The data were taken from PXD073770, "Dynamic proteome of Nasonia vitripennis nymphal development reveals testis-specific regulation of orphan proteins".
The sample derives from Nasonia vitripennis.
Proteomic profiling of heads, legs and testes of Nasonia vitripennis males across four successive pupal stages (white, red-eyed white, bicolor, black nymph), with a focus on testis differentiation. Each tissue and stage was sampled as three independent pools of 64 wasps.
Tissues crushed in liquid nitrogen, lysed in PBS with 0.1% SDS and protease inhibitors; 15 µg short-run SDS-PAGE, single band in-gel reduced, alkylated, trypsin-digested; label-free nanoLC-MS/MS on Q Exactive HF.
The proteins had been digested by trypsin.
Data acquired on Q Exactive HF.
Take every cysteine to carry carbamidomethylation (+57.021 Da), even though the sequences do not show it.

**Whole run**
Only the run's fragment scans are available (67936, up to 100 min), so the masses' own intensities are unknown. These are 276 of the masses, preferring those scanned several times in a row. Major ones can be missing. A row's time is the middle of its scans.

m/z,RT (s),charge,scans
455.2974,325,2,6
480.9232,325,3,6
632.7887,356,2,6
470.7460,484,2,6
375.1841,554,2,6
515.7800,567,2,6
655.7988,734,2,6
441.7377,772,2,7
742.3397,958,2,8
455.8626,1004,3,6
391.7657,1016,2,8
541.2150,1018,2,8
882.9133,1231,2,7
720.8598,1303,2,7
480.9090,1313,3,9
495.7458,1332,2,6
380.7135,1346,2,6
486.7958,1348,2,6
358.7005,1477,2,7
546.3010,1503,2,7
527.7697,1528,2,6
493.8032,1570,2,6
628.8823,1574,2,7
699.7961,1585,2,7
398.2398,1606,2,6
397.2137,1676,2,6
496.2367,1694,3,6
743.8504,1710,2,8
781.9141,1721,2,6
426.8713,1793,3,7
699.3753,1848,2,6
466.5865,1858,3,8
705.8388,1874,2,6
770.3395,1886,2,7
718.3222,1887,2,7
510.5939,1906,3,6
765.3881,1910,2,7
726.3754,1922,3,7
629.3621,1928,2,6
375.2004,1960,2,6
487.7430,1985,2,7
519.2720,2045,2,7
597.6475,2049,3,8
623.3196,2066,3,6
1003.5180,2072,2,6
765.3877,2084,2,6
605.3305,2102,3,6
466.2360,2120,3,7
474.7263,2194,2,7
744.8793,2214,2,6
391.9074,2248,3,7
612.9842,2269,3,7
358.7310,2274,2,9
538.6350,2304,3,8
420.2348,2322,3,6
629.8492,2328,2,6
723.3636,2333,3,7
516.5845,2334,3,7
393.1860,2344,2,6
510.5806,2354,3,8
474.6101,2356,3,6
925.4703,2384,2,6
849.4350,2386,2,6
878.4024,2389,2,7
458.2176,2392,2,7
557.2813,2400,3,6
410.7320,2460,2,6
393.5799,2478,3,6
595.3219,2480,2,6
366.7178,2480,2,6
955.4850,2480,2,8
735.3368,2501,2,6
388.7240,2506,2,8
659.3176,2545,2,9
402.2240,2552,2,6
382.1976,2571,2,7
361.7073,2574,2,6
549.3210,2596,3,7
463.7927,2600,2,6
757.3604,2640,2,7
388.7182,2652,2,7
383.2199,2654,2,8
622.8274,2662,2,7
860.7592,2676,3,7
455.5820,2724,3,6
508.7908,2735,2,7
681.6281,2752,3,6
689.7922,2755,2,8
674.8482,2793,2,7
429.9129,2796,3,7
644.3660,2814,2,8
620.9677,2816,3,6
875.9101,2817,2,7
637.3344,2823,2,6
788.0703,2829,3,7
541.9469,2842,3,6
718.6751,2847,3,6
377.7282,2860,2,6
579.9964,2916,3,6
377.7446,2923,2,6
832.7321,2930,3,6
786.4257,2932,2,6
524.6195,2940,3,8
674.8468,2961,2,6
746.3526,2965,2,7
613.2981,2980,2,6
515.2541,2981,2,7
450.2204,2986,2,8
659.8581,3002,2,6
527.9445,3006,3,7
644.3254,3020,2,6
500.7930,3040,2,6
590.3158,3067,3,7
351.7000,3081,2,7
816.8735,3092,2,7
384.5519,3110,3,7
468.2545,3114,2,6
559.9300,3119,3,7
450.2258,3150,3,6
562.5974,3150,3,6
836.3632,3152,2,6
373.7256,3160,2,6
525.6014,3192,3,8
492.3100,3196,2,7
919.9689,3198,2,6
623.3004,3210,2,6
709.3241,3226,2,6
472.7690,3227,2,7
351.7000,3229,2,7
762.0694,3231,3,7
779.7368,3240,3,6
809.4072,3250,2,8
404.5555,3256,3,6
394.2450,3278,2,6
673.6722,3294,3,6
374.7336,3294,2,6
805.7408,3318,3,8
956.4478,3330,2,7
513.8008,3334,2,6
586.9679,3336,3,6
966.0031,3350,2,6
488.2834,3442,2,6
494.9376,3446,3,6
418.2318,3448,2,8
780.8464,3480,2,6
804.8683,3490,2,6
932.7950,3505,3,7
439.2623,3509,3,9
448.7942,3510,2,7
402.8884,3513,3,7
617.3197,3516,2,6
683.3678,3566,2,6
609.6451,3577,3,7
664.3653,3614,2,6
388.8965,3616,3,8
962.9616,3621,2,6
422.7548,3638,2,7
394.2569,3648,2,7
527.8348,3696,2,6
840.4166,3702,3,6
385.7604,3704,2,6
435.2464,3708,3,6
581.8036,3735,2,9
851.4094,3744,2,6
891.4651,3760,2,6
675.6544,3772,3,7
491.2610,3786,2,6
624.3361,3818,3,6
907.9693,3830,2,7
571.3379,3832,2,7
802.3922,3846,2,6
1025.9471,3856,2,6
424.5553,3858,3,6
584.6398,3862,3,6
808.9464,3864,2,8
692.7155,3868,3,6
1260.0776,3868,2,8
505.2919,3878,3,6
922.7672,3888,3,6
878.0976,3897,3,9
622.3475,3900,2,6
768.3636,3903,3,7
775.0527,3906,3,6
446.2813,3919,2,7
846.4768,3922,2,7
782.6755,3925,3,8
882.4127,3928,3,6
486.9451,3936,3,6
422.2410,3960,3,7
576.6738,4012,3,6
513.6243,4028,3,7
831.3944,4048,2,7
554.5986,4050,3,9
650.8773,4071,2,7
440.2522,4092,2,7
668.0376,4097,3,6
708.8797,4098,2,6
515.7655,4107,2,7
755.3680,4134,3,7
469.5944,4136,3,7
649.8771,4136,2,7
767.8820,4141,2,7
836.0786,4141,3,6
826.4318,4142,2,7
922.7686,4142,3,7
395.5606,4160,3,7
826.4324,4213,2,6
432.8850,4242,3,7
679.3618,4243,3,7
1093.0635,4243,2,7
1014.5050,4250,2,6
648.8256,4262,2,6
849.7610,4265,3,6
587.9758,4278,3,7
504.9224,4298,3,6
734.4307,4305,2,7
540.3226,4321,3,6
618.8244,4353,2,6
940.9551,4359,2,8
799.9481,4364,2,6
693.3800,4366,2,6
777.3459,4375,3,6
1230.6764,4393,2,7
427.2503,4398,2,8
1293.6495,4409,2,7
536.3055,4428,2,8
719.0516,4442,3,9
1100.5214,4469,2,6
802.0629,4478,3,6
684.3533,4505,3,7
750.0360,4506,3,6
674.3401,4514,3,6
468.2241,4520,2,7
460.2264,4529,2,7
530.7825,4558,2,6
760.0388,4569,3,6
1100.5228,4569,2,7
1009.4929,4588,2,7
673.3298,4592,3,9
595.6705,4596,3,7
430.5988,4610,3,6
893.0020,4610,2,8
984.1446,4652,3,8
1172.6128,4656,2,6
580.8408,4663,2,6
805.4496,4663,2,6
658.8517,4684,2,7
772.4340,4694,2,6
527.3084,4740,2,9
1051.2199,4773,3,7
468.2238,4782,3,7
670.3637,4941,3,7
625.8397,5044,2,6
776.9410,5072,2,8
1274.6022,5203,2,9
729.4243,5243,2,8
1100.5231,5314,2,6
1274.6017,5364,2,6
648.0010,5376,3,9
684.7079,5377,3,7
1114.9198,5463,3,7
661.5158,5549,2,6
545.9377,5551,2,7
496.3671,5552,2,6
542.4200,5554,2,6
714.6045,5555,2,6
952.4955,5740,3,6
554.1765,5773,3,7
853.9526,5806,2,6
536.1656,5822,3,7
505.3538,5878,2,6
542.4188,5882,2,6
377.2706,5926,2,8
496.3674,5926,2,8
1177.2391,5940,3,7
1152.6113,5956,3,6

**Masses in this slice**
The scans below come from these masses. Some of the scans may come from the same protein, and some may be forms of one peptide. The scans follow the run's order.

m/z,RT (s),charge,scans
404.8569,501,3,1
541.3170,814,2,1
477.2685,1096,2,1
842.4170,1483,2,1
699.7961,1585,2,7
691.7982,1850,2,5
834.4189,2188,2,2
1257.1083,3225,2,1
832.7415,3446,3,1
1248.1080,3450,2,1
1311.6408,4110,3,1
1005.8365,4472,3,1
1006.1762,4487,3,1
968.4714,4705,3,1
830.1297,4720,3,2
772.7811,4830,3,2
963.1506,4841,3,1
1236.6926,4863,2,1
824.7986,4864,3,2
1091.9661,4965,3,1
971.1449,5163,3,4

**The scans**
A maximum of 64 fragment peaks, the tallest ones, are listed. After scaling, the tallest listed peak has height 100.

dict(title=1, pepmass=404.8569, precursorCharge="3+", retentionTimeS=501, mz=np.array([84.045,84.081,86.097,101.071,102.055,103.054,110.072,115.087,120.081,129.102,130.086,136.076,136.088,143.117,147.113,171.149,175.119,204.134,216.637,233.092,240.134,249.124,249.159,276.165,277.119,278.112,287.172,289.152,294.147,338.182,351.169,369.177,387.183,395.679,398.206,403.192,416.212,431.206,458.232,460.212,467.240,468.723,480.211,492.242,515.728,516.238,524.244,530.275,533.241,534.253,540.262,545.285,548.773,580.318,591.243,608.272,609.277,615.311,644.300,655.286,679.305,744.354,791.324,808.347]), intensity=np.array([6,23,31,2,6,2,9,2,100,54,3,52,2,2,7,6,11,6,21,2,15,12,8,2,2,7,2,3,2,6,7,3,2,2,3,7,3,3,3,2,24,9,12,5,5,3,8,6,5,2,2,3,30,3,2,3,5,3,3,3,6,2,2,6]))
Best candidate: FEKEAQEM[Oxidation]GK - high
Source protein: Elongation factor 1-alpha (100114226, A0A7M7LUH4)
What each peak is: E-H2O immonium = 84.045; K-NH3 immonium = 84.081; Q immonium = 101.071; E immonium = 102.055; F immonium = 120.081; y1-H2O = 129.102; y1-NH3 = 130.086; y1 = 147.113; y2 = 204.134; a2 = 249.124; b2 = 277.119; y3-CH4SO = 287.172; b5-H2O++ = 294.147; y3 = 351.169; y7-H2O++ = 395.679; y4-CH4SO = 416.212; y8-NH3++ = 460.212; y8++ = 468.723; y4 = 480.211; b4-H2O = 516.238; y9-H2O++ = 524.244; y9++ = 533.241; b4 = 534.253; y5-NH3 = 591.243; y5 = 608.272; y6-CH4SO = 615.311; y6 = 679.305; y7-CH4SO = 744.354; y7-NH3 = 791.324; y7 = 808.347

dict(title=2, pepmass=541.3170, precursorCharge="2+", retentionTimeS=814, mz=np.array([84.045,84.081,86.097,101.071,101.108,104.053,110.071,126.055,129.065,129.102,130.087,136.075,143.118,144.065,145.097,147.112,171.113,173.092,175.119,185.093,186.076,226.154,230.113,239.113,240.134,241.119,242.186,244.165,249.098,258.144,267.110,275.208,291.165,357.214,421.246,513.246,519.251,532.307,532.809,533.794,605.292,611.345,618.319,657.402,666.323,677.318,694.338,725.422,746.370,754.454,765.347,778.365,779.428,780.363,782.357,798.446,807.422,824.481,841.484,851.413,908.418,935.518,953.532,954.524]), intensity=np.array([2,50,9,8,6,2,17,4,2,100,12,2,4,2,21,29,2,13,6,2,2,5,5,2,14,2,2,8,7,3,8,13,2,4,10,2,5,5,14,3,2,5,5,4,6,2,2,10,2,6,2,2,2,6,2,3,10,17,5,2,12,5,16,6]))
Best candidate: KEVSSYIKK - high
Source protein: Elongation factor 1-alpha (100114226, A0A7M7LUH4)
What each peak is: E-H2O immonium = 84.045; K-NH3 immonium = 84.081; L/I immonium = 86.097; a1 = 101.108; y1-H2O = 129.102; y1-NH3 = 130.087; Y immonium = 136.075; y1 = 147.112; b2-H2O = 240.134; b2-NH3 = 241.119; b2 = 258.144; y2 = 275.208; b3 = 357.214; precursor-H2O++ = 532.307; precursor-NH3++ = 532.809; b6-NH3 = 677.318; b6 = 694.338; y6 = 725.422; a7 = 779.428; b7 = 807.422; y7 = 824.481; b8 = 935.518; y8 = 953.532
Apparently also in the isolation window: TAGANFNNGSK, charge 2, m/z 540.76; its peaks: b2 = 173.092; b3 = 230.113; y3 = 291.165; y5 = 519.251; y6 = 666.323; y7 = 780.363; y9 = 908.418

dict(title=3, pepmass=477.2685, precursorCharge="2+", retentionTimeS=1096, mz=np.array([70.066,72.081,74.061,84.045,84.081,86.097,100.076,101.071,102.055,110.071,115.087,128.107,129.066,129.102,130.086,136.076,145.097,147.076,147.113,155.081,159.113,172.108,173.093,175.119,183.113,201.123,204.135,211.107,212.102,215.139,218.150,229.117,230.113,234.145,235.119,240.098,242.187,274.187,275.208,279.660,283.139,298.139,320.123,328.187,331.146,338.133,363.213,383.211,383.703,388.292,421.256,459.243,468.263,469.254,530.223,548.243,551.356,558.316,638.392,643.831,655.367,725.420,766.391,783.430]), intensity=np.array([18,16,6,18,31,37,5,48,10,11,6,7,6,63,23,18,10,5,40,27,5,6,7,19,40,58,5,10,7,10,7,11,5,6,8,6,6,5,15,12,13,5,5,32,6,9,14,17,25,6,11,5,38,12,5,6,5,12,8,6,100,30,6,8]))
Relative to scan 2, the neutral mass is about 128.10 Da lighter. Shared peaks include scan 2's y1, y2 and y6. Shifted by that mass: that scan's b3 to 229.117 (b2 here).
Best candidate: EVSSYIKK - high
Source protein: Elongation factor 1-alpha (100114226, A0A7M7LUH4)
What each peak is: V immonium = 72.081; E-H2O immonium = 84.045; K-NH3 immonium = 84.081; L/I immonium = 86.097; a1 = 102.055; y1-H2O = 129.102; y1-NH3 = 130.086; Y immonium = 136.076; y1 = 147.113; a2 = 201.123; b2-H2O = 211.107; b2 = 229.117; y2 = 275.208; b3-H2O = 298.139; int. SSY-H2O = 320.123; int. SSY = 338.133; y6++ = 363.213; y3 = 388.292; precursor-H2O++ = 468.263; y4 = 551.356; y5 = 638.392; y6 = 725.420
Apparently also in the isolation window: ATQPHFVR, charge 2, m/z 478.26; its peaks: b2 = 173.093; y1 = 175.119; y2 = 274.187; y3 = 421.256; y4 = 558.316; y5 = 655.367; y6 = 783.430

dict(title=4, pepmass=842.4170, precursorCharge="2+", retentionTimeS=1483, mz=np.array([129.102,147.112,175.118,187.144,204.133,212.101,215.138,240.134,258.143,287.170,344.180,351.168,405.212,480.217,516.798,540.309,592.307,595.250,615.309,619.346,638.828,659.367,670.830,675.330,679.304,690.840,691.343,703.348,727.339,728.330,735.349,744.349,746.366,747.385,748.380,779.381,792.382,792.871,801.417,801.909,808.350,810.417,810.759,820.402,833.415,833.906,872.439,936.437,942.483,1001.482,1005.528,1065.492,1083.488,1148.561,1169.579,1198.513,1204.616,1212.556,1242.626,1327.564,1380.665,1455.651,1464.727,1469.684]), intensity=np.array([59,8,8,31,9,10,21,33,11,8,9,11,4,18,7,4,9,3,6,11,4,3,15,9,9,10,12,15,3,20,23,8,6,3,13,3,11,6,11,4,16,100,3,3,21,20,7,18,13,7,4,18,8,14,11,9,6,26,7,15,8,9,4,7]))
Compared with scan 1, this peptide measures about 471.27 Da heavier. Recurring here: that scan's y1, y2, y3, y4, y6 and y7. Moved by the same mass: that scan's b2 to 748.380 (b6 here), b4 to 1005.528 (b8 here).
Best candidate: TIEKFEKEAQEM[Oxidation]GK - high
Source protein: Elongation factor 1-alpha (100114226, A0A7M7LUH4)
What each peak is: y1-H2O = 129.102; y1 = 147.112; a2 = 187.144; y2 = 204.133; b2 = 215.138; y3-CH4SO = 287.170; b3 = 344.180; y3 = 351.168; int. EKF = 405.212; y4 = 480.217; y6-CH4SO = 615.309; b5 = 619.346; y11-CH4SO++ = 638.828; y11++ = 670.830; y6 = 679.304; y12-CH4SO++ = 703.348; y12++ = 735.349; y7-CH4SO = 744.349; b6 = 748.380; y7 = 808.350; precursor-CH4SO++ = 810.417; precursor-H2O++ = 833.415; precursor-NH3++ = 833.906; y8-CH4SO = 872.439; y8 = 936.437; y9-CH4SO = 1001.482; b8 = 1005.528; y9 = 1065.492; y10-CH4SO = 1148.561; b10 = 1204.616; y10 = 1212.556; y12 = 1469.684

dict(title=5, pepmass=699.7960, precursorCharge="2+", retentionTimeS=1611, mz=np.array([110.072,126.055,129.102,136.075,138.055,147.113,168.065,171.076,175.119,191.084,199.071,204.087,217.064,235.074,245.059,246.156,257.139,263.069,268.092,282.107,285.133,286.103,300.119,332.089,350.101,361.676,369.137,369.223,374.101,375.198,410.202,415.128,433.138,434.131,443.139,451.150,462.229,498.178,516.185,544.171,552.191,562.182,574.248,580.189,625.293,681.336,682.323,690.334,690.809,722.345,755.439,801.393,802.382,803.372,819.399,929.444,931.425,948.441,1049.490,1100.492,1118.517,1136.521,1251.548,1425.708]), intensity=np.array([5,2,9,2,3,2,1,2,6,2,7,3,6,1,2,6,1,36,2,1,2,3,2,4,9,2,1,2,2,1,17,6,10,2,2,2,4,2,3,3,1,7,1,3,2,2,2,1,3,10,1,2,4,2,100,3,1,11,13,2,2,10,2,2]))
Best candidate: M[Oxidation]DSTEPPYSEAR - high
Source protein: Elongation factor 1-alpha (100114226, A0A7M7LUH4)
What each peak is: Y immonium = 136.075; y1 = 175.119; b2-CH4SO = 199.071; a2 = 235.074; b2-H2O = 245.059; y2 = 246.156; b2 = 263.069; b3-CH4SO = 286.103; b3-H2O = 332.089; b3 = 350.101; y6++ = 361.676; y3 = 375.198; y7++ = 410.202; b4-H2O = 433.138; b4 = 451.150; y4 = 462.229; b5-H2O = 562.182; int. PPYSE = 574.248; b5 = 580.189; y5 = 625.293; y6 = 722.345; y7-H2O = 801.393; y7 = 819.399; y8 = 948.441; y9 = 1049.490; y10-H2O = 1118.517; y10 = 1136.521; y11 = 1251.548

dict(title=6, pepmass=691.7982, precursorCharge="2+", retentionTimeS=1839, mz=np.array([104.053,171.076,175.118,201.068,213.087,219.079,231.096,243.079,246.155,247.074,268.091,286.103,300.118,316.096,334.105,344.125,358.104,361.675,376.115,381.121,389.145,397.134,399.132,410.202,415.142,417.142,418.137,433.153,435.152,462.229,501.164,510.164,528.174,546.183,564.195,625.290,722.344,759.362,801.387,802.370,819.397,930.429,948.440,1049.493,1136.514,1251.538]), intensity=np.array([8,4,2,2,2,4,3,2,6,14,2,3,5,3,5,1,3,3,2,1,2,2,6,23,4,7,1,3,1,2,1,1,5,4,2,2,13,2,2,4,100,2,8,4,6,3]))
Compared with scan 5, this peptide measures about 16.00 Da lighter. Shared peaks include scan 5's y6, y6++, y7, y7++, y8, y9, y10 and y11. Moved by the same mass: that scan's b2 to 247.074, b3 to 334.105, b4 to 435.152, b5 to 564.195.
Best candidate: MDSTEPPYSEAR - high
Source protein: Elongation factor 1-alpha (100114226, A0A7M7LUH4)
What each peak is: M immonium = 104.053; y1 = 175.118; int. TE-H2O = 213.087; a2 = 219.079; int. TE = 231.096; y2 = 246.155; b2 = 247.074; b3-H2O = 316.096; b3 = 334.105; y6++ = 361.675; y7++ = 410.202; b4-H2O = 417.142; int. DSTE = 433.153; b4 = 435.152; y4 = 462.229; b5-H2O = 546.183; b5 = 564.195; y5 = 625.290; y6 = 722.344; y7-H2O = 801.387; y7-NH3 = 802.370; y7 = 819.397; y8-H2O = 930.429; y8 = 948.440; y9 = 1049.493; y10 = 1136.514; y11 = 1251.538

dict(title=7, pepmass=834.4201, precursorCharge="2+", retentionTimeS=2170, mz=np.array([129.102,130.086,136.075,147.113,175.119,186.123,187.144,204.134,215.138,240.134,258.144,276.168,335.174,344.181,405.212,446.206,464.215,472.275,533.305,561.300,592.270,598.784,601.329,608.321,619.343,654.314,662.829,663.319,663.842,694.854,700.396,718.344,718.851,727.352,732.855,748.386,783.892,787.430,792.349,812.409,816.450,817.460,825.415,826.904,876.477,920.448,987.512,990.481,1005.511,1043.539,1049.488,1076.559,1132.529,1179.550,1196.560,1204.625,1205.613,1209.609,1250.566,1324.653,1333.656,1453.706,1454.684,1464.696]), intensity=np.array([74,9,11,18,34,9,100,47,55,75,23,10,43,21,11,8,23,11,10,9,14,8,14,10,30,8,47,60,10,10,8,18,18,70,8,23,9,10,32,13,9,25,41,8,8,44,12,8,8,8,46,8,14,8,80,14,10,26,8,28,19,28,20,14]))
Against scan 4, this peptide measures about 15.99 Da lighter. Recurring here: that scan's b2, b3, b5, b6, b10, y1 and y2. Moved by the same mass: that scan's y3 to 335.174, y4 to 464.215, y7 to 792.349, y8 to 920.448, y9 to 1049.488.
Best candidate: TIEKFEKEAQEMGK - high
Source protein: Elongation factor 1-alpha (100114226, A0A7M7LUH4)
What each peak is: y1-H2O = 129.102; y1-NH3 = 130.086; y1 = 147.113; y2-H2O = 186.123; a2 = 187.144; y2 = 204.134; b2 = 215.138; int. EK-H2O = 240.134; int. EK = 258.144; int. KF = 276.168; y3 = 335.174; b3 = 344.181; int. EKF = 405.212; y4-H2O = 446.206; y4 = 464.215; b4 = 472.275; int. KFEK = 533.305; y5 = 592.270; y10++ = 598.784; b5-H2O = 601.329; b5 = 619.343; y11-NH3++ = 654.314; y11++ = 662.829; y12-H2O++ = 718.344; y12-H2O++ M+1 = 718.851; y12++ = 727.352; b12++ = 732.855; b6 = 748.386; y13++ = 783.892; y7 = 792.349; precursor-H2O++ = 825.415; b7 = 876.477; y8 = 920.448; b8-H2O = 987.512; y9 = 1049.488; b9 = 1076.559; y10 = 1196.560; b10 = 1204.625; y11 = 1324.653; b11 = 1333.656; y12 = 1453.706; b12 = 1464.696

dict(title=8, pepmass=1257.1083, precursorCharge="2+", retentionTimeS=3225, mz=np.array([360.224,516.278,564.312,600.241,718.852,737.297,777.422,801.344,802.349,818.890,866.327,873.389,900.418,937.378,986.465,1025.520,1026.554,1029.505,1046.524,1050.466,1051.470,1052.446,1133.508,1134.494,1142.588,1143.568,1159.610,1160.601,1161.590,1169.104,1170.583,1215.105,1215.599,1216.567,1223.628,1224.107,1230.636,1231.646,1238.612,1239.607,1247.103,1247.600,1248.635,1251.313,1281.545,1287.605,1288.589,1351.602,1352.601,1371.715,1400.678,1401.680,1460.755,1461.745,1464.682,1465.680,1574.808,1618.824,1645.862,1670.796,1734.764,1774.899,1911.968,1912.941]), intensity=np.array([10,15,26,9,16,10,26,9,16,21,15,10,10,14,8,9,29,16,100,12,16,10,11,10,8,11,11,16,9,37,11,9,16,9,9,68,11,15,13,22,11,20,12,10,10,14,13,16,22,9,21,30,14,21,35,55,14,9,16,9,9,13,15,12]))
Best candidate: SVEM[Oxidation]HHEALTEALPGDNVGFNVK via the M+3 peak - fairly high
Source protein: a variant or close relative of Elongation factor 1-alpha (100114226, A0A7M7LUH4)
What each peak is: y3 = 360.224; y5 = 564.312; b5 = 600.241; b6 = 737.297; y7 = 777.422; b7-CH4SO = 802.349; b8-CH4SO = 873.389; b8 = 937.378; b9-CH4SO = 986.465; y10-NH3 = 1029.505; y10 = 1046.524; b9 = 1050.466; b9 M+1 = 1051.470; b10-H2O = 1133.508; y11-NH3 = 1142.588; y11 = 1159.610; y12 = 1230.636; y12 M+1 = 1231.646; precursor-NH3++ = 1247.103; precursor-NH3++ M+1 = 1247.600; b12 = 1351.602; b12 M+1 = 1352.601; b13-CH4SO = 1400.678; b13-CH4SO M+1 = 1401.680; y14 = 1460.755; b13 = 1464.682; b13 M+1 = 1465.680

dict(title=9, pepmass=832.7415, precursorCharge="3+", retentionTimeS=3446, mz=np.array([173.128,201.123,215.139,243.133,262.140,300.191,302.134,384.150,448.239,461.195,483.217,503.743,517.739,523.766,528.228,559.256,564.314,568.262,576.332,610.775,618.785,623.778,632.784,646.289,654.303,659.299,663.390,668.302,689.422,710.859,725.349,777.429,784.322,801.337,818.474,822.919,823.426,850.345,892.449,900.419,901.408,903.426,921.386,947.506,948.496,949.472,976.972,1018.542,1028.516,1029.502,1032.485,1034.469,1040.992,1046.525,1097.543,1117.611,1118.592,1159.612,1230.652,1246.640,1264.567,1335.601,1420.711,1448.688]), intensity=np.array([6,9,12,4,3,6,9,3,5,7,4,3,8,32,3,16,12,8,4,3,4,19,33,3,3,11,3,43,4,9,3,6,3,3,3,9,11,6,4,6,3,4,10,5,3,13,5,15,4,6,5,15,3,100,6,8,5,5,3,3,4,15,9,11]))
Best candidate: SVEMHHEALTEALPGDNVGFNVK via the M+2 peak - high
Source protein: a variant or close relative of Elongation factor 1-alpha (100114226, A0A7M7LUH4)
What each peak is: int. LT = 215.139; int. TEA = 302.134; int. PGDN = 384.150; b8++ = 461.195; int. PGDNV = 483.217; b9++ = 517.739; y10++ = 523.766; b10-H2O++ = 559.256; y5 = 564.314; b10++ = 568.262; b11-H2O++ = 623.778; b11++ = 632.784; b12-H2O++ = 659.299; y6 = 663.390; b12++ = 668.302; y7 = 777.429; b7 = 850.345; y8 = 892.449; b8 = 921.386; y9 = 949.472; y10-H2O = 1028.516; y10-NH3 = 1029.502; b9 = 1034.469; y10 = 1046.525; y11 = 1159.612; y12 = 1230.652; b11 = 1264.567; b12 = 1335.601; b13 = 1448.688

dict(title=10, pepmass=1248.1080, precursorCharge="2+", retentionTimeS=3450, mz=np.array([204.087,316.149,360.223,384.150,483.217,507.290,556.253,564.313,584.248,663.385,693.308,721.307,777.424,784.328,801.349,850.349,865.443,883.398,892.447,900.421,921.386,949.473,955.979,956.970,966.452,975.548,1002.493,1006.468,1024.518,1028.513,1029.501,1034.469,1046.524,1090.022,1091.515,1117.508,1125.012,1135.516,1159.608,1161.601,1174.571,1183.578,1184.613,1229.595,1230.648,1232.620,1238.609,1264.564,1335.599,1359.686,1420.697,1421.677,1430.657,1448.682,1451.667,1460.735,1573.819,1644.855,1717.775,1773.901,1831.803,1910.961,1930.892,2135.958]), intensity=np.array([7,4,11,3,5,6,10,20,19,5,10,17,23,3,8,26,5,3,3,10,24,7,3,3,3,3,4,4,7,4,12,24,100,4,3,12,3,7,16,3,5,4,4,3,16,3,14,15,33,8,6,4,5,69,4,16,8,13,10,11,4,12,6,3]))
Best candidate: SVEMHHEALTEALPGDNVGFNVK via the M+1 peak - high
Source protein: a variant or close relative of Elongation factor 1-alpha (100114226, A0A7M7LUH4)
What each peak is: b3 = 316.149; y3 = 360.223; int. PGDN = 384.150; int. PGDNV = 483.217; y4 = 507.290; a5 = 556.253; y5 = 564.313; b5 = 584.248; y6 = 663.385; a6 = 693.308; b6 = 721.307; y7 = 777.424; b7 = 850.349; y8 = 892.447; b8 = 921.386; y9 = 949.473; y18++ = 955.979; y19++ = 1024.518; y10-H2O = 1028.513; y10-NH3 = 1029.501; b9 = 1034.469; y10 = 1046.524; y20++ = 1090.022; b10-H2O = 1117.508; b21++ = 1125.012; b10 = 1135.516; y11 = 1159.608; y12 = 1230.648; b11 = 1264.564; b12 = 1335.599; y13 = 1359.686; b13-H2O = 1430.657; b13 = 1448.682; y14 = 1460.735; y15 = 1573.819; y16 = 1644.855; b16 = 1717.775; y17 = 1773.901; y18 = 1910.961; b18 = 1930.892

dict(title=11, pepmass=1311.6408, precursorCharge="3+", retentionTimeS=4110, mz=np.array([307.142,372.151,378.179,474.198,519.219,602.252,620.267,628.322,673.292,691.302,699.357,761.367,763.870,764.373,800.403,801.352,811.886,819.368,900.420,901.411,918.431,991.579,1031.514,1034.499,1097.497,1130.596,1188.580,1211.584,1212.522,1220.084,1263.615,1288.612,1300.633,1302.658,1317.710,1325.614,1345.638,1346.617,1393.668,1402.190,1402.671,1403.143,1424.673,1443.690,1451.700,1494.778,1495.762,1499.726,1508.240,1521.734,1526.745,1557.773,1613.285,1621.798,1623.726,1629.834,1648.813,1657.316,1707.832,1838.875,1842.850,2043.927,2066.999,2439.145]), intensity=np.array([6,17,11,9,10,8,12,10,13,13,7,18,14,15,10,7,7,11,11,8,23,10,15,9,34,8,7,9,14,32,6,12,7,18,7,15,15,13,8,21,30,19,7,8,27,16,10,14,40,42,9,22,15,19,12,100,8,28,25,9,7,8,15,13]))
Best candidate: GAQDFTAQVIVLNHPGQISNGYTPVLDCHTAHIACK - high
Source protein: a variant or close relative of Elongation factor 1-alpha (100114226, A0A7M7LUH4)
What each peak is: y2 = 307.142; b4 = 372.151; y3 = 378.179; b5 = 519.219; b6-H2O = 602.252; b6 = 620.267; y5 = 628.322; b7-H2O = 673.292; b7 = 691.302; y6 = 699.357; y13++ = 761.367; y7 = 800.403; b8-H2O = 801.352; y14++ = 811.886; b8 = 819.368; b9-H2O = 900.420; b9-NH3 = 901.411; b9 = 918.431; b10 = 1031.514; y9 = 1097.497; b11 = 1130.596; y22-NH3++ = 1211.584; y10 = 1212.522; y22++ = 1220.084; y23++ = 1288.612; y11 = 1325.614; y24++ = 1345.638; y25-NH3++ = 1393.668; y25++ = 1402.190; y12 = 1424.673; y26++ = 1451.700; b14 = 1494.778; y27-NH3++ = 1499.726; y27++ = 1508.240; y13 = 1521.734; y28++ = 1557.773; y29-NH3++ = 1613.285; y29++ = 1621.798; b16 = 1648.813; y30++ = 1657.316; y31++ = 1707.832; y33++ = 1838.875; y16 = 1842.850; y18 = 2043.927; y22 = 2439.145

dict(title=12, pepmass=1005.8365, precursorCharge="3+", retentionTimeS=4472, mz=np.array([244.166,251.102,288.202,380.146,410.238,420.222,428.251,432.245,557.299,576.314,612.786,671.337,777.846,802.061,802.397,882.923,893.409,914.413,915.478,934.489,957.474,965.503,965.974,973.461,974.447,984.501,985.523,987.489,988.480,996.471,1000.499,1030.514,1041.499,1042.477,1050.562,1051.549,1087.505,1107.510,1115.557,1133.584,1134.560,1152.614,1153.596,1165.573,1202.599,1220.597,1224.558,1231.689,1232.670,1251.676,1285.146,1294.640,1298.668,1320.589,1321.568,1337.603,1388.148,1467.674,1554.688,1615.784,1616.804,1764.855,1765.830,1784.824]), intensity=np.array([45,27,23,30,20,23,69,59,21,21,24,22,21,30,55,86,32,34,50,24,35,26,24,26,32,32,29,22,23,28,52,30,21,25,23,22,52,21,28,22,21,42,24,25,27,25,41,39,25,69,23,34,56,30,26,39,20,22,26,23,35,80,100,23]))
Best candidate: KIGYNTASVAFVPISGWHGDNMLEPSPK - fairly high
Source protein: a variant or close relative of Elongation factor 1-alpha (100114226, A0A7M7LUH4)
What each peak is: y2 = 244.166; y4-H2O = 410.238; y4 = 428.251; y5 = 557.299; b5 = 576.314; y11++ = 612.786; y14++ = 777.846; y16++ = 882.923; y8 = 915.478; b9 = 934.489; b19-H2O++ = 984.501; y19++ = 1041.499; y10 = 1087.505; y21++ = 1134.560; b11 = 1152.614; y23++ = 1220.597; y11 = 1224.558; b12 = 1251.676; b24++ = 1294.640; y13 = 1467.674; y14 = 1554.688; y16 = 1764.855

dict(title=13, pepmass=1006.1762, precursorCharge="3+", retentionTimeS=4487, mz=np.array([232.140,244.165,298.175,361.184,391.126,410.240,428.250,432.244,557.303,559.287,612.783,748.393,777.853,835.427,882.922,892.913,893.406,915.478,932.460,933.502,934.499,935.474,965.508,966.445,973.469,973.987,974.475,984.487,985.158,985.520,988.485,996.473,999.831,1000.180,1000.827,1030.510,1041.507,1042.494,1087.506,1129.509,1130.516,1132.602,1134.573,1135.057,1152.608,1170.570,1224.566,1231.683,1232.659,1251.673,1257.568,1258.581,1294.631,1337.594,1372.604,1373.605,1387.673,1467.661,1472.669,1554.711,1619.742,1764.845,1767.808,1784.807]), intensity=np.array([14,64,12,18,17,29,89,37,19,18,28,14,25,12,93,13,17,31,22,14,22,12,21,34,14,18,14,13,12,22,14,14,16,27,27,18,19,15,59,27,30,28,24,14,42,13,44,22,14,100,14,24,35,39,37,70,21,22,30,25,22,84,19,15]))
Best candidate: KIGYNTASVAFVPISGWHGDNMLEPSPK via the M+1 peak - high
Source protein: a variant or close relative of Elongation factor 1-alpha (100114226, A0A7M7LUH4)
What each peak is: y2 = 244.165; int. PIS = 298.175; y4-H2O = 410.240; y4 = 428.250; y5 = 557.303; b5-NH3 = 559.287; y11++ = 612.783; b7 = 748.393; y14++ = 777.853; b8 = 835.427; y16++ = 882.922; y8 = 915.478; y17++ = 932.460; b9 = 934.499; precursor-H2O+++ = 999.831; precursor-NH3+++ = 1000.180; y19++ = 1041.507; y10 = 1087.506; y21++ = 1134.573; b11 = 1152.608; y11 = 1224.566; b12 = 1251.673; b24++ = 1294.631; y26++ = 1387.673; y13 = 1467.661; y14 = 1554.711; y16 = 1764.845

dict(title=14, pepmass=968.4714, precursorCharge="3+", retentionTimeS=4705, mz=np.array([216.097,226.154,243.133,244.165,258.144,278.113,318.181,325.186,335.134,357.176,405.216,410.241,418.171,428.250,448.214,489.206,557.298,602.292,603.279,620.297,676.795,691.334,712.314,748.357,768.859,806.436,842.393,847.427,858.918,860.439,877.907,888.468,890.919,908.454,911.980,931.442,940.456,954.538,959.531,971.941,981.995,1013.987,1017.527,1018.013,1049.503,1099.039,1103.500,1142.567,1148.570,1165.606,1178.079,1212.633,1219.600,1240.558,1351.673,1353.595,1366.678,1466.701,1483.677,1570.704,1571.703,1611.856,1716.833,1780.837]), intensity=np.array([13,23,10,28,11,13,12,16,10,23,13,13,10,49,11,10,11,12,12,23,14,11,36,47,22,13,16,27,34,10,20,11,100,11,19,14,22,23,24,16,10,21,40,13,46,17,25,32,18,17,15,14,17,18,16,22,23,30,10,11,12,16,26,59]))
Compared with scan 12, this peptide measures about 112.10 Da lighter. Shared peaks include that scan's y2, y4 and y5.
Best candidate: IGYNTASVAFVPISGWHGDNM[Oxidation]LEPSPK - high
Source protein: a variant or close relative of Elongation factor 1-alpha (100114226, A0A7M7LUH4)
What each peak is: int. NT = 216.097; y2-H2O = 226.154; int. LE = 243.133; y2 = 244.165; int. ASV = 258.144; int. YN = 278.113; int. VAF = 318.181; int. GYN = 335.134; int. SVAF = 405.216; y4-H2O = 410.241; y4 = 428.250; b4 = 448.214; y5 = 557.298; b6-H2O = 602.292; b6-NH3 = 603.279; b6 = 620.297; y15++ = 842.393; y16-CH4SO++ = 858.918; y16++ = 890.919; y17-CH4SO++ = 908.454; y8 = 931.442; y17++ = 940.456; y18-CH4SO++ = 981.995; y18++ = 1013.987; y19++ = 1049.503; y20++ = 1099.039; y10 = 1103.500; y21++ = 1142.567; y22++ = 1178.079; y23-H2O++ = 1219.600; y11 = 1240.558; y13 = 1483.677; y14 = 1570.704; y14 M+1 = 1571.703; y16-CH4SO = 1716.833; y16 = 1780.837

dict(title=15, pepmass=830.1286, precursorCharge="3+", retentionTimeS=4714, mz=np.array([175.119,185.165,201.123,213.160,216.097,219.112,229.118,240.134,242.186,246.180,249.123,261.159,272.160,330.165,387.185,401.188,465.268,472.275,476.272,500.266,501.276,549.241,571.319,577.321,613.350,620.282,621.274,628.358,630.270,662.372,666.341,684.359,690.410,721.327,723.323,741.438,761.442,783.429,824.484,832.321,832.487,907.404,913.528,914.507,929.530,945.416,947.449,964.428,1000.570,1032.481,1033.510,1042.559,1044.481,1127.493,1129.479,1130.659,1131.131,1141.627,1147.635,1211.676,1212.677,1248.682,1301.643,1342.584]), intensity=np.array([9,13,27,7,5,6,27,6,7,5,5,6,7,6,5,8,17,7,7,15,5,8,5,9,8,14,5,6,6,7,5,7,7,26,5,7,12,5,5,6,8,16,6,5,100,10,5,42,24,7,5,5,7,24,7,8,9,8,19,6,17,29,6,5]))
Best candidate: VETGILKPGM[Oxidation]VVTFAPAALTTEVK - high
Source protein: a variant or close relative of Elongation factor 1-alpha (100114226, A0A7M7LUH4)
What each peak is: a2 = 201.123; int. FA = 219.112; b2 = 229.118; int. APA = 240.134; int. LK = 242.186; y2 = 246.180; int. TF = 249.123; int. TGI = 272.160; b3 = 330.165; b4 = 387.185; int. PGM[Oxidation]V = 401.188; y9++ = 465.268; a5 = 472.275; y4 = 476.272; b5 = 500.266; b11++ = 571.319; y5 = 577.321; b6 = 613.350; b13-H2O++ = 662.372; y6 = 690.410; b7 = 741.438; y7 = 761.442; y8 = 832.487; y9 = 929.530; y10 = 1000.570; b10 = 1042.559; b11 = 1141.627; y11 = 1147.635; y12 = 1248.682
Apparently also in the isolation window: LVDSPCCIVTSQYGWTANMER, charge 3, m/z 829.71; its peaks: y1 = 175.119; b2 = 213.160; y4 = 549.241; y5 = 620.282; y6 = 721.327; y7 = 907.404; b8 = 945.416; y8 = 964.428; b9 = 1044.481; y9 = 1127.493; y11 = 1342.584

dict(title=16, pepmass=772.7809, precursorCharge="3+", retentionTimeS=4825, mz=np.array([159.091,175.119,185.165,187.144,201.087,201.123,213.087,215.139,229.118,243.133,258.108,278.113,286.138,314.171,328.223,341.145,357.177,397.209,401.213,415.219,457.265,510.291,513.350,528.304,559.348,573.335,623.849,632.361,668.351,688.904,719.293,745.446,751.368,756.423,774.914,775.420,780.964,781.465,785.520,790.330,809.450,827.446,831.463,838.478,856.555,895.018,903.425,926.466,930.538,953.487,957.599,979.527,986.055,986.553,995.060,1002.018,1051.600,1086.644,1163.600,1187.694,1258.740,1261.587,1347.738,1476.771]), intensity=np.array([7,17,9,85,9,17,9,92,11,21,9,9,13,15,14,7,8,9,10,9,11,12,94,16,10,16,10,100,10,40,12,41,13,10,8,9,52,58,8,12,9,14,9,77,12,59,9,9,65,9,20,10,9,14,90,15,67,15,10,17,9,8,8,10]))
Best candidate: TLIEALDAILPPSRPTDKPLR - high
Source protein: a variant or close relative of Elongation factor 1-alpha (100114226, A0A7M7LUH4)
What each peak is: y1 = 175.119; a2 = 187.144; int. EA = 201.087; int. LD-CO = 201.123; b2 = 215.139; int. LD = 229.118; int. IE = 243.133; int. IEA = 314.171; b3 = 328.223; b4 = 457.265; b5-H2O = 510.291; y4 = 513.350; b5 = 528.304; y11-NH3++ = 623.849; y11++ = 632.361; y12++ = 688.904; y13++ = 745.446; y14++ = 780.964; y14++ M+1 = 781.465; b8 = 827.446; y15++ = 838.478; y16++ = 895.018; y17++ = 930.538; y18-H2O++ = 986.055; y18-NH3++ = 986.553; y18++ = 995.060; y19++ = 1051.600

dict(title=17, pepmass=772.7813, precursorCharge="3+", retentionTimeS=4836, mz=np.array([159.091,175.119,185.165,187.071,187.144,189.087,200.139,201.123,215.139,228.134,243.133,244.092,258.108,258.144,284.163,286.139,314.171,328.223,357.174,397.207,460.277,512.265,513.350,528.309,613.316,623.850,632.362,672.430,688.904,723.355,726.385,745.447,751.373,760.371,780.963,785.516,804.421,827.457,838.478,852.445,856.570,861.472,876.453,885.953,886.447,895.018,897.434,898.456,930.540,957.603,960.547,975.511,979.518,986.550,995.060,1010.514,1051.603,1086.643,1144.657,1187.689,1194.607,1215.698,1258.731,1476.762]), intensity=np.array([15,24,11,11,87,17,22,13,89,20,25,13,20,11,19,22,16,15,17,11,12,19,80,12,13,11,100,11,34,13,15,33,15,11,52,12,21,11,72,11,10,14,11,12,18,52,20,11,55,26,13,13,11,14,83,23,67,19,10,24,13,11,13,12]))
Same precursor as scan 16 and at about the same time. The peaks in common include scan 16's y12++, y13++, y14++, y15++, y16++, y17++, y18++ and y19++.
Best candidate: TLIEALDAILPPSRPTDKPLR - high
Source protein: a variant or close relative of Elongation factor 1-alpha (100114226, A0A7M7LUH4)
What each peak is: y1 = 175.119; int. DA = 187.071; a2 = 187.144; b2 = 215.139; int. IE = 243.133; int. IEA = 314.171; b3 = 328.223; y4 = 513.350; y11-NH3++ = 623.850; y11++ = 632.362; y12++ = 688.904; y13++ = 745.447; y14++ = 780.963; b8 = 827.457; y15++ = 838.478; y16++ = 895.018; y17++ = 930.540; y18-NH3++ = 986.550; y18++ = 995.060; y19++ = 1051.603

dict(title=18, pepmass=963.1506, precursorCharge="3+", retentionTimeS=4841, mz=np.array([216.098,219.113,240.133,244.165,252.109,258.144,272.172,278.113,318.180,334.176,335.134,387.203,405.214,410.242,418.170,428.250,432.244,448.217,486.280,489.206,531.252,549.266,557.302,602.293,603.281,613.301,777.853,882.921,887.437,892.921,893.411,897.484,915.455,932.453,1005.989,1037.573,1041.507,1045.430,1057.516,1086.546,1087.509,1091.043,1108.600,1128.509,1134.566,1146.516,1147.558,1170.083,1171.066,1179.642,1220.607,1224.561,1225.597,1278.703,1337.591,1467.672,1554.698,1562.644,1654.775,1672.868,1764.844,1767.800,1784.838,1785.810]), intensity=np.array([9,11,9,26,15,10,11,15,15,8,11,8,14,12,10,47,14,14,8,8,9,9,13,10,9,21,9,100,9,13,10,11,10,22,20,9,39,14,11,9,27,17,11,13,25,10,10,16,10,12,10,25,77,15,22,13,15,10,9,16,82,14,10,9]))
Against scan 14, the neutral mass is about 15.96 Da lighter. Shared peaks include scan 14's b4, y2 and y4. Moved by the same mass, divided by the ion's charge: that scan's y16 to 1764.844, y16++ to 882.921, y17++ to 932.453, y18++ to 1005.989, y19++ to 1041.507.
Best candidate: IGYNTASVAFVPISGWHGDNMLEPSPK - fairly high
Source protein: a variant or close relative of Elongation factor 1-alpha (100114226, A0A7M7LUH4)
What each peak is: int. NT = 216.098; int. AF = 219.113; int. ASV-H2O = 240.133; y2 = 244.165; int. ASV = 258.144; int. YN = 278.113; int. VAF = 318.180; b3 = 334.176; int. GYN = 335.134; int. SVAF = 405.214; y4-H2O = 410.242; y4 = 428.250; b4 = 448.217; b5-H2O = 531.252; b5 = 549.266; b6-H2O = 602.293; b6-NH3 = 603.281; y14++ = 777.853; y16++ = 882.921; y8 = 915.455; y17++ = 932.453; y18++ = 1005.989; y19++ = 1041.507; y10 = 1087.509; y20++ = 1091.043; y21++ = 1134.566; y22++ = 1170.083; y11 = 1224.561; y13 = 1467.672; y14 = 1554.698; y16 = 1764.844

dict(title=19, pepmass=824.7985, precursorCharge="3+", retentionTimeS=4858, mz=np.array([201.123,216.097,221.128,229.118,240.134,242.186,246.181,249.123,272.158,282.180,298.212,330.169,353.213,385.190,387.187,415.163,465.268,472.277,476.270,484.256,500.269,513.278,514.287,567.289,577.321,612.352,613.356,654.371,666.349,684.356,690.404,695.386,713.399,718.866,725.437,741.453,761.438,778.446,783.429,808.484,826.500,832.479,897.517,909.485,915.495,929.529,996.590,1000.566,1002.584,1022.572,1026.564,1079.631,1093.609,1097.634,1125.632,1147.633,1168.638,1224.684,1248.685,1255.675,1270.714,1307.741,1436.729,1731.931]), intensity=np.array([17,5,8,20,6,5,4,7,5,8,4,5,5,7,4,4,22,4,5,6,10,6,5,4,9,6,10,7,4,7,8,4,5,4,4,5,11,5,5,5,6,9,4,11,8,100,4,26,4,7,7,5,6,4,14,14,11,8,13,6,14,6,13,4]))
Against scan 15, the neutral mass is about 15.99 Da lighter. Shared peaks include that scan's y6, y7, y8, y9, y9++, y10, y11 and y12. Moved by the same mass: scan 15's b10 to 1026.564, b11 to 1125.632.
Best candidate: VETGILKPGMVVTFAPAALTTEVK - high
Source protein: a variant or close relative of Elongation factor 1-alpha (100114226, A0A7M7LUH4)
What each peak is: a2 = 201.123; int. TF-CO = 221.128; b2 = 229.118; int. APA = 240.134; int. LK = 242.186; y2 = 246.181; int. TF = 249.123; int. TGI = 272.158; b3 = 330.169; int. PGMV = 385.190; b4 = 387.187; y9++ = 465.268; a5 = 472.277; y4 = 476.270; int. PGMVV = 484.256; b5 = 500.269; y5 = 577.321; b6 = 613.356; b13-H2O++ = 654.371; y6 = 690.404; b7 = 741.453; y7 = 761.438; y8 = 832.479; y9 = 929.529; y10 = 1000.566; b10 = 1026.564; a11 = 1097.634; b11 = 1125.632; y11 = 1147.633; y12 = 1248.685; b13-H2O = 1307.741; y17 = 1731.931

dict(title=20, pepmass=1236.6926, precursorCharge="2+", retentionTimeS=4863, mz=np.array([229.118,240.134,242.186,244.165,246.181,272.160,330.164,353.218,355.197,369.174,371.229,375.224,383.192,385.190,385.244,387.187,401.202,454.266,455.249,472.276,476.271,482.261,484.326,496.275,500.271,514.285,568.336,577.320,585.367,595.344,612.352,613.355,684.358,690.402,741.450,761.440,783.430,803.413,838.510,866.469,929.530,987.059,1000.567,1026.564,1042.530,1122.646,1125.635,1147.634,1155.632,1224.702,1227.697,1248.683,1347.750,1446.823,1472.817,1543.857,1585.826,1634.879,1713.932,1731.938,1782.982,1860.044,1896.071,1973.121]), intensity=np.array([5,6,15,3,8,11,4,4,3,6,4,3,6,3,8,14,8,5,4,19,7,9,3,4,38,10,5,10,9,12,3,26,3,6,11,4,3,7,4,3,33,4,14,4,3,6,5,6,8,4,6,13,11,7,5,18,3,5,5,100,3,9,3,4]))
The same neutral mass as scan 19, in a different charge state and at about the same time. Recurring here: scan 19's y5, y6, y7, y9, y10, y11, y12 and y17.
Best candidate: VETGILKPGMVVTFAPAALTTEVK - high
Source protein: a variant or close relative of Elongation factor 1-alpha (100114226, A0A7M7LUH4)
What each peak is: b2 = 229.118; int. APA = 240.134; int. LK = 242.186; y2 = 246.181; int. TGI = 272.160; b3 = 330.164; int. PAAL = 353.218; b4-H2O = 369.174; y3 = 375.224; int. PGMV = 385.190; int. TGIL = 385.244; b4 = 387.187; int. ETGI = 401.202; int. PAALT = 454.266; a5 = 472.276; y4 = 476.271; b5-H2O = 482.261; b5 = 500.271; y5 = 577.320; b6-H2O = 595.344; b6 = 613.355; y6 = 690.402; b7 = 741.450; y7 = 761.440; b8 = 838.510; y17++ = 866.469; y9 = 929.530; y19++ = 987.059; y10 = 1000.567; b10 = 1026.564; y22++ = 1122.646; b11 = 1125.635; y11 = 1147.634; b12 = 1224.702; precursor-H2O++ = 1227.697; y12 = 1248.683; y13 = 1347.750; y14 = 1446.823; b14 = 1472.817; b15 = 1543.857; y16 = 1634.879; y17-H2O = 1713.932; y17 = 1731.938; b18 = 1782.982; y18 = 1860.044; b19 = 1896.071; y19 = 1973.121

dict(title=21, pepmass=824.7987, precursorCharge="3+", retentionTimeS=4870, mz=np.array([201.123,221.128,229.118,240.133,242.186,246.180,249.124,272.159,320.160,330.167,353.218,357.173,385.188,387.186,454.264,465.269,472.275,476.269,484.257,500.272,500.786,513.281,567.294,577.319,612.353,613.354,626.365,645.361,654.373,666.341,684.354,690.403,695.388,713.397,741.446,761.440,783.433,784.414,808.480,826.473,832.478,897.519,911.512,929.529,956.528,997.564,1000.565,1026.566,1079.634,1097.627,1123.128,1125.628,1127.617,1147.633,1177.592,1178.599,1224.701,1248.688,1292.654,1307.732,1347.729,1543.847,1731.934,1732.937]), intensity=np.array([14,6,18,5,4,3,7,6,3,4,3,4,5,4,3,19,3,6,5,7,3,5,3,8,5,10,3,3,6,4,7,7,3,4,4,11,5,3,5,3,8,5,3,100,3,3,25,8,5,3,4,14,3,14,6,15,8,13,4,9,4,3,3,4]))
Same precursor as scan 19 and at about the same time. Shared peaks include that scan's y7, y8, y9, y9++, y10, y11, y12 and y17.
Best candidate: VETGILKPGMVVTFAPAALTTEVK - high
Source protein: a variant or close relative of Elongation factor 1-alpha (100114226, A0A7M7LUH4)
What each peak is: a2 = 201.123; int. TF-CO = 221.128; b2 = 229.118; int. APA = 240.133; int. LK = 242.186; y2 = 246.180; int. TF = 249.124; int. TGI = 272.159; int. TFA = 320.160; b3 = 330.167; int. PAAL = 353.218; int. PGMV = 385.188; b4 = 387.186; int. PAALT = 454.264; y9++ = 465.269; a5 = 472.275; y4 = 476.269; int. PGMVV = 484.257; b5 = 500.272; y10++ = 500.786; y5 = 577.319; b6 = 613.354; b13-H2O++ = 654.373; y6 = 690.403; b7 = 741.446; y7 = 761.440; y8 = 832.478; y9-H2O = 911.512; y9 = 929.529; y10 = 1000.565; b10 = 1026.566; b11 = 1125.628; y11 = 1147.633; b12 = 1224.701; y12 = 1248.688; b13-H2O = 1307.732; b15 = 1543.847; y17 = 1731.934; y17 M+1 = 1732.937

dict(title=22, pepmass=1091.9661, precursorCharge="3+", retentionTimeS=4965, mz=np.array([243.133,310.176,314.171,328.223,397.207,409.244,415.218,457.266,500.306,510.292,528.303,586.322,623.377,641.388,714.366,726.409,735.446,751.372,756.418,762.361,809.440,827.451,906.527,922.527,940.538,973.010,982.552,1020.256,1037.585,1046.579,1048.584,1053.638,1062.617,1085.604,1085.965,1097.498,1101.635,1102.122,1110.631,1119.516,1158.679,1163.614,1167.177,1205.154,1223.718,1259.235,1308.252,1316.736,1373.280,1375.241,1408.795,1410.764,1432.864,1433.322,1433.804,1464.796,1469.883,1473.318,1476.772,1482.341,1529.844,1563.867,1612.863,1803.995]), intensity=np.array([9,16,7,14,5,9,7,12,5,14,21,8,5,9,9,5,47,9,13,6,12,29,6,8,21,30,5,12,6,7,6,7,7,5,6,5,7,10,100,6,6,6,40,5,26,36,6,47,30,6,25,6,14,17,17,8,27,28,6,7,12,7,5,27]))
Best candidate: TLIEALDAILPPSRPTDKPLRLPLQDVYK via the M+1 peak - fairly high
Source protein: a variant or close relative of Elongation factor 1-alpha (100114226, A0A7M7LUH4)
What each peak is: int. IE = 243.133; y2 = 310.176; int. IEA = 314.171; b3 = 328.223; y3 = 409.244; b4 = 457.266; a5 = 500.306; b5-H2O = 510.292; b5 = 528.303; b6-H2O = 623.377; b6 = 641.388; y12++ = 735.446; b7 = 756.418; b8-H2O = 809.440; b8 = 827.451; b9-H2O = 922.527; b9 = 940.538; y26+++ = 982.552; b10 = 1053.638; b20-H2O++ = 1062.617; precursor-H2O+++ = 1085.604; precursor-NH3+++ = 1085.965; y19-H2O++ = 1101.635; y19-NH3++ = 1102.122; y19++ = 1110.631; y20-NH3++ = 1158.679; y20++ = 1167.177; y21++ = 1223.718; y22++ = 1259.235; y23-NH3++ = 1308.252; y23++ = 1316.736; y24++ = 1373.280; y25++ = 1408.795; y26-NH3++ = 1464.796; y12 = 1469.883; y26++ = 1473.318; b27++ = 1482.341; y27++ = 1529.844; b28++ = 1563.867; b17 = 1803.995

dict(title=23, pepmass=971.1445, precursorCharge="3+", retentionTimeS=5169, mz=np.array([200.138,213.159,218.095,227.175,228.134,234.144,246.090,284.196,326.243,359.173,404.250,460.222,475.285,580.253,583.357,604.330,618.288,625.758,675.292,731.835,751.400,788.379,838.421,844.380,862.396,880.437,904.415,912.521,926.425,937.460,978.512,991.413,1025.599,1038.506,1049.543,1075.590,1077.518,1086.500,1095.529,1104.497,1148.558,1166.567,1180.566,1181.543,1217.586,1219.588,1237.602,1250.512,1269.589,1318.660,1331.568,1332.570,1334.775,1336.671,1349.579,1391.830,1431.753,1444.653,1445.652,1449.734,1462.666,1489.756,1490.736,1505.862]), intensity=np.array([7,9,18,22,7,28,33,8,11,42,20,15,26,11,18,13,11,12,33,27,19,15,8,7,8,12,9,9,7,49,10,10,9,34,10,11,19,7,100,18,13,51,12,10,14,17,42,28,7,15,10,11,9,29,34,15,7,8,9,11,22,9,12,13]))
Best candidate: NMITGTSQADCAVLIVAAGTGEFEAGISK - high
Source protein: Elongation factor 1-alpha (100114226, A0A7M7LUH4)
What each peak is: int. VL = 213.159; a2 = 218.095; int. LI = 227.175; y2 = 234.144; b2 = 246.090; int. AVL = 284.196; int. VLI = 326.243; b3 = 359.173; y4 = 404.250; b4 = 460.222; y5 = 475.285; y6 = 604.330; b6 = 618.288; y7 = 751.400; y8 = 880.437; b9 = 904.415; y9 = 937.460; y10 = 1038.506; y11-H2O = 1077.518; y11 = 1095.529; y12-H2O = 1148.558; y12 = 1166.567; y25-H2O++ = 1217.586; y13-H2O = 1219.588; y13 = 1237.602; b12 = 1250.512; y14-H2O = 1318.660; b13-H2O = 1331.568; b13-H2O M+1 = 1332.570; y14 = 1336.671; b13 = 1349.579; y15-H2O = 1431.753; b14-H2O = 1444.653; b14-H2O M+1 = 1445.652; b14 = 1462.666

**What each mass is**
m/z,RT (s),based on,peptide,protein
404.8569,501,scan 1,FEKEAQEM[Oxidation]GK,Elongation factor 1-alpha (A0A7M7LUH4)
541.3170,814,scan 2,KEVSSYIKK,Elongation factor 1-alpha (A0A7M7LUH4)
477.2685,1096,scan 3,EVSSYIKK,Elongation factor 1-alpha (A0A7M7LUH4)
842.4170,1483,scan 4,TIEKFEKEAQEM[Oxidation]GK,Elongation factor 1-alpha (A0A7M7LUH4)
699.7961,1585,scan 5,M[Oxidation]DSTEPPYSEAR,Elongation factor 1-alpha (A0A7M7LUH4)
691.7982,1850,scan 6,MDSTEPPYSEAR,Elongation factor 1-alpha (A0A7M7LUH4)
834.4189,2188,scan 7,TIEKFEKEAQEMGK,Elongation factor 1-alpha (A0A7M7LUH4)
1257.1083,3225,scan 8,SVEM[Oxidation]HHEALTEALPGDNVGFNVK via the M+3 peak,a variant or close relative of Elongation factor 1-alpha (A0A7M7LUH4)
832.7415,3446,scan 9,SVEMHHEALTEALPGDNVGFNVK via the M+2 peak,a variant or close relative of Elongation factor 1-alpha (A0A7M7LUH4)
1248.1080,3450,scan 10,SVEMHHEALTEALPGDNVGFNVK via the M+1 peak,a variant or close relative of Elongation factor 1-alpha (A0A7M7LUH4)
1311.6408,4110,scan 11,GAQDFTAQVIVLNHPGQISNGYTPVLDCHTAHIACK,a variant or close relative of Elongation factor 1-alpha (A0A7M7LUH4)
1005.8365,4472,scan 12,KIGYNTASVAFVPISGWHGDNMLEPSPK,a variant or close relative of Elongation factor 1-alpha (A0A7M7LUH4)
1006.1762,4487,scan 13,KIGYNTASVAFVPISGWHGDNMLEPSPK via the M+1 peak,a variant or close relative of Elongation factor 1-alpha (A0A7M7LUH4)
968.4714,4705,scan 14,IGYNTASVAFVPISGWHGDNM[Oxidation]LEPSPK,a variant or close relative of Elongation factor 1-alpha (A0A7M7LUH4)
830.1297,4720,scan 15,VETGILKPGM[Oxidation]VVTFAPAALTTEVK,a variant or close relative of Elongation factor 1-alpha (A0A7M7LUH4)
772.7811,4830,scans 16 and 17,TLIEALDAILPPSRPTDKPLR,a variant or close relative of Elongation factor 1-alpha (A0A7M7LUH4)
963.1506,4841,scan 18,IGYNTASVAFVPISGWHGDNMLEPSPK,a variant or close relative of Elongation factor 1-alpha (A0A7M7LUH4)
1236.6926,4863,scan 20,VETGILKPGMVVTFAPAALTTEVK,a variant or close relative of Elongation factor 1-alpha (A0A7M7LUH4)
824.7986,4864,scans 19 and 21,VETGILKPGMVVTFAPAALTTEVK,a variant or close relative of Elongation factor 1-alpha (A0A7M7LUH4)
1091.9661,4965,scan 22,TLIEALDAILPPSRPTDKPLRLPLQDVYK via the M+1 peak,a variant or close relative of Elongation factor 1-alpha (A0A7M7LUH4)
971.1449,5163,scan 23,NMITGTSQADCAVLIVAAGTGEFEAGISK,Elongation factor 1-alpha (A0A7M7LUH4)

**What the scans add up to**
- Scans 1, 2, 3, 4, 5, 6, 7, 8, 9, 10, 11, 12, 13, 14, 15, 16, 17, 18, 19, 20, 21, 22 and 23: 13 peptides of Elongation factor 1-alpha (100114226, A0A7M7LUH4) or of its close relatives.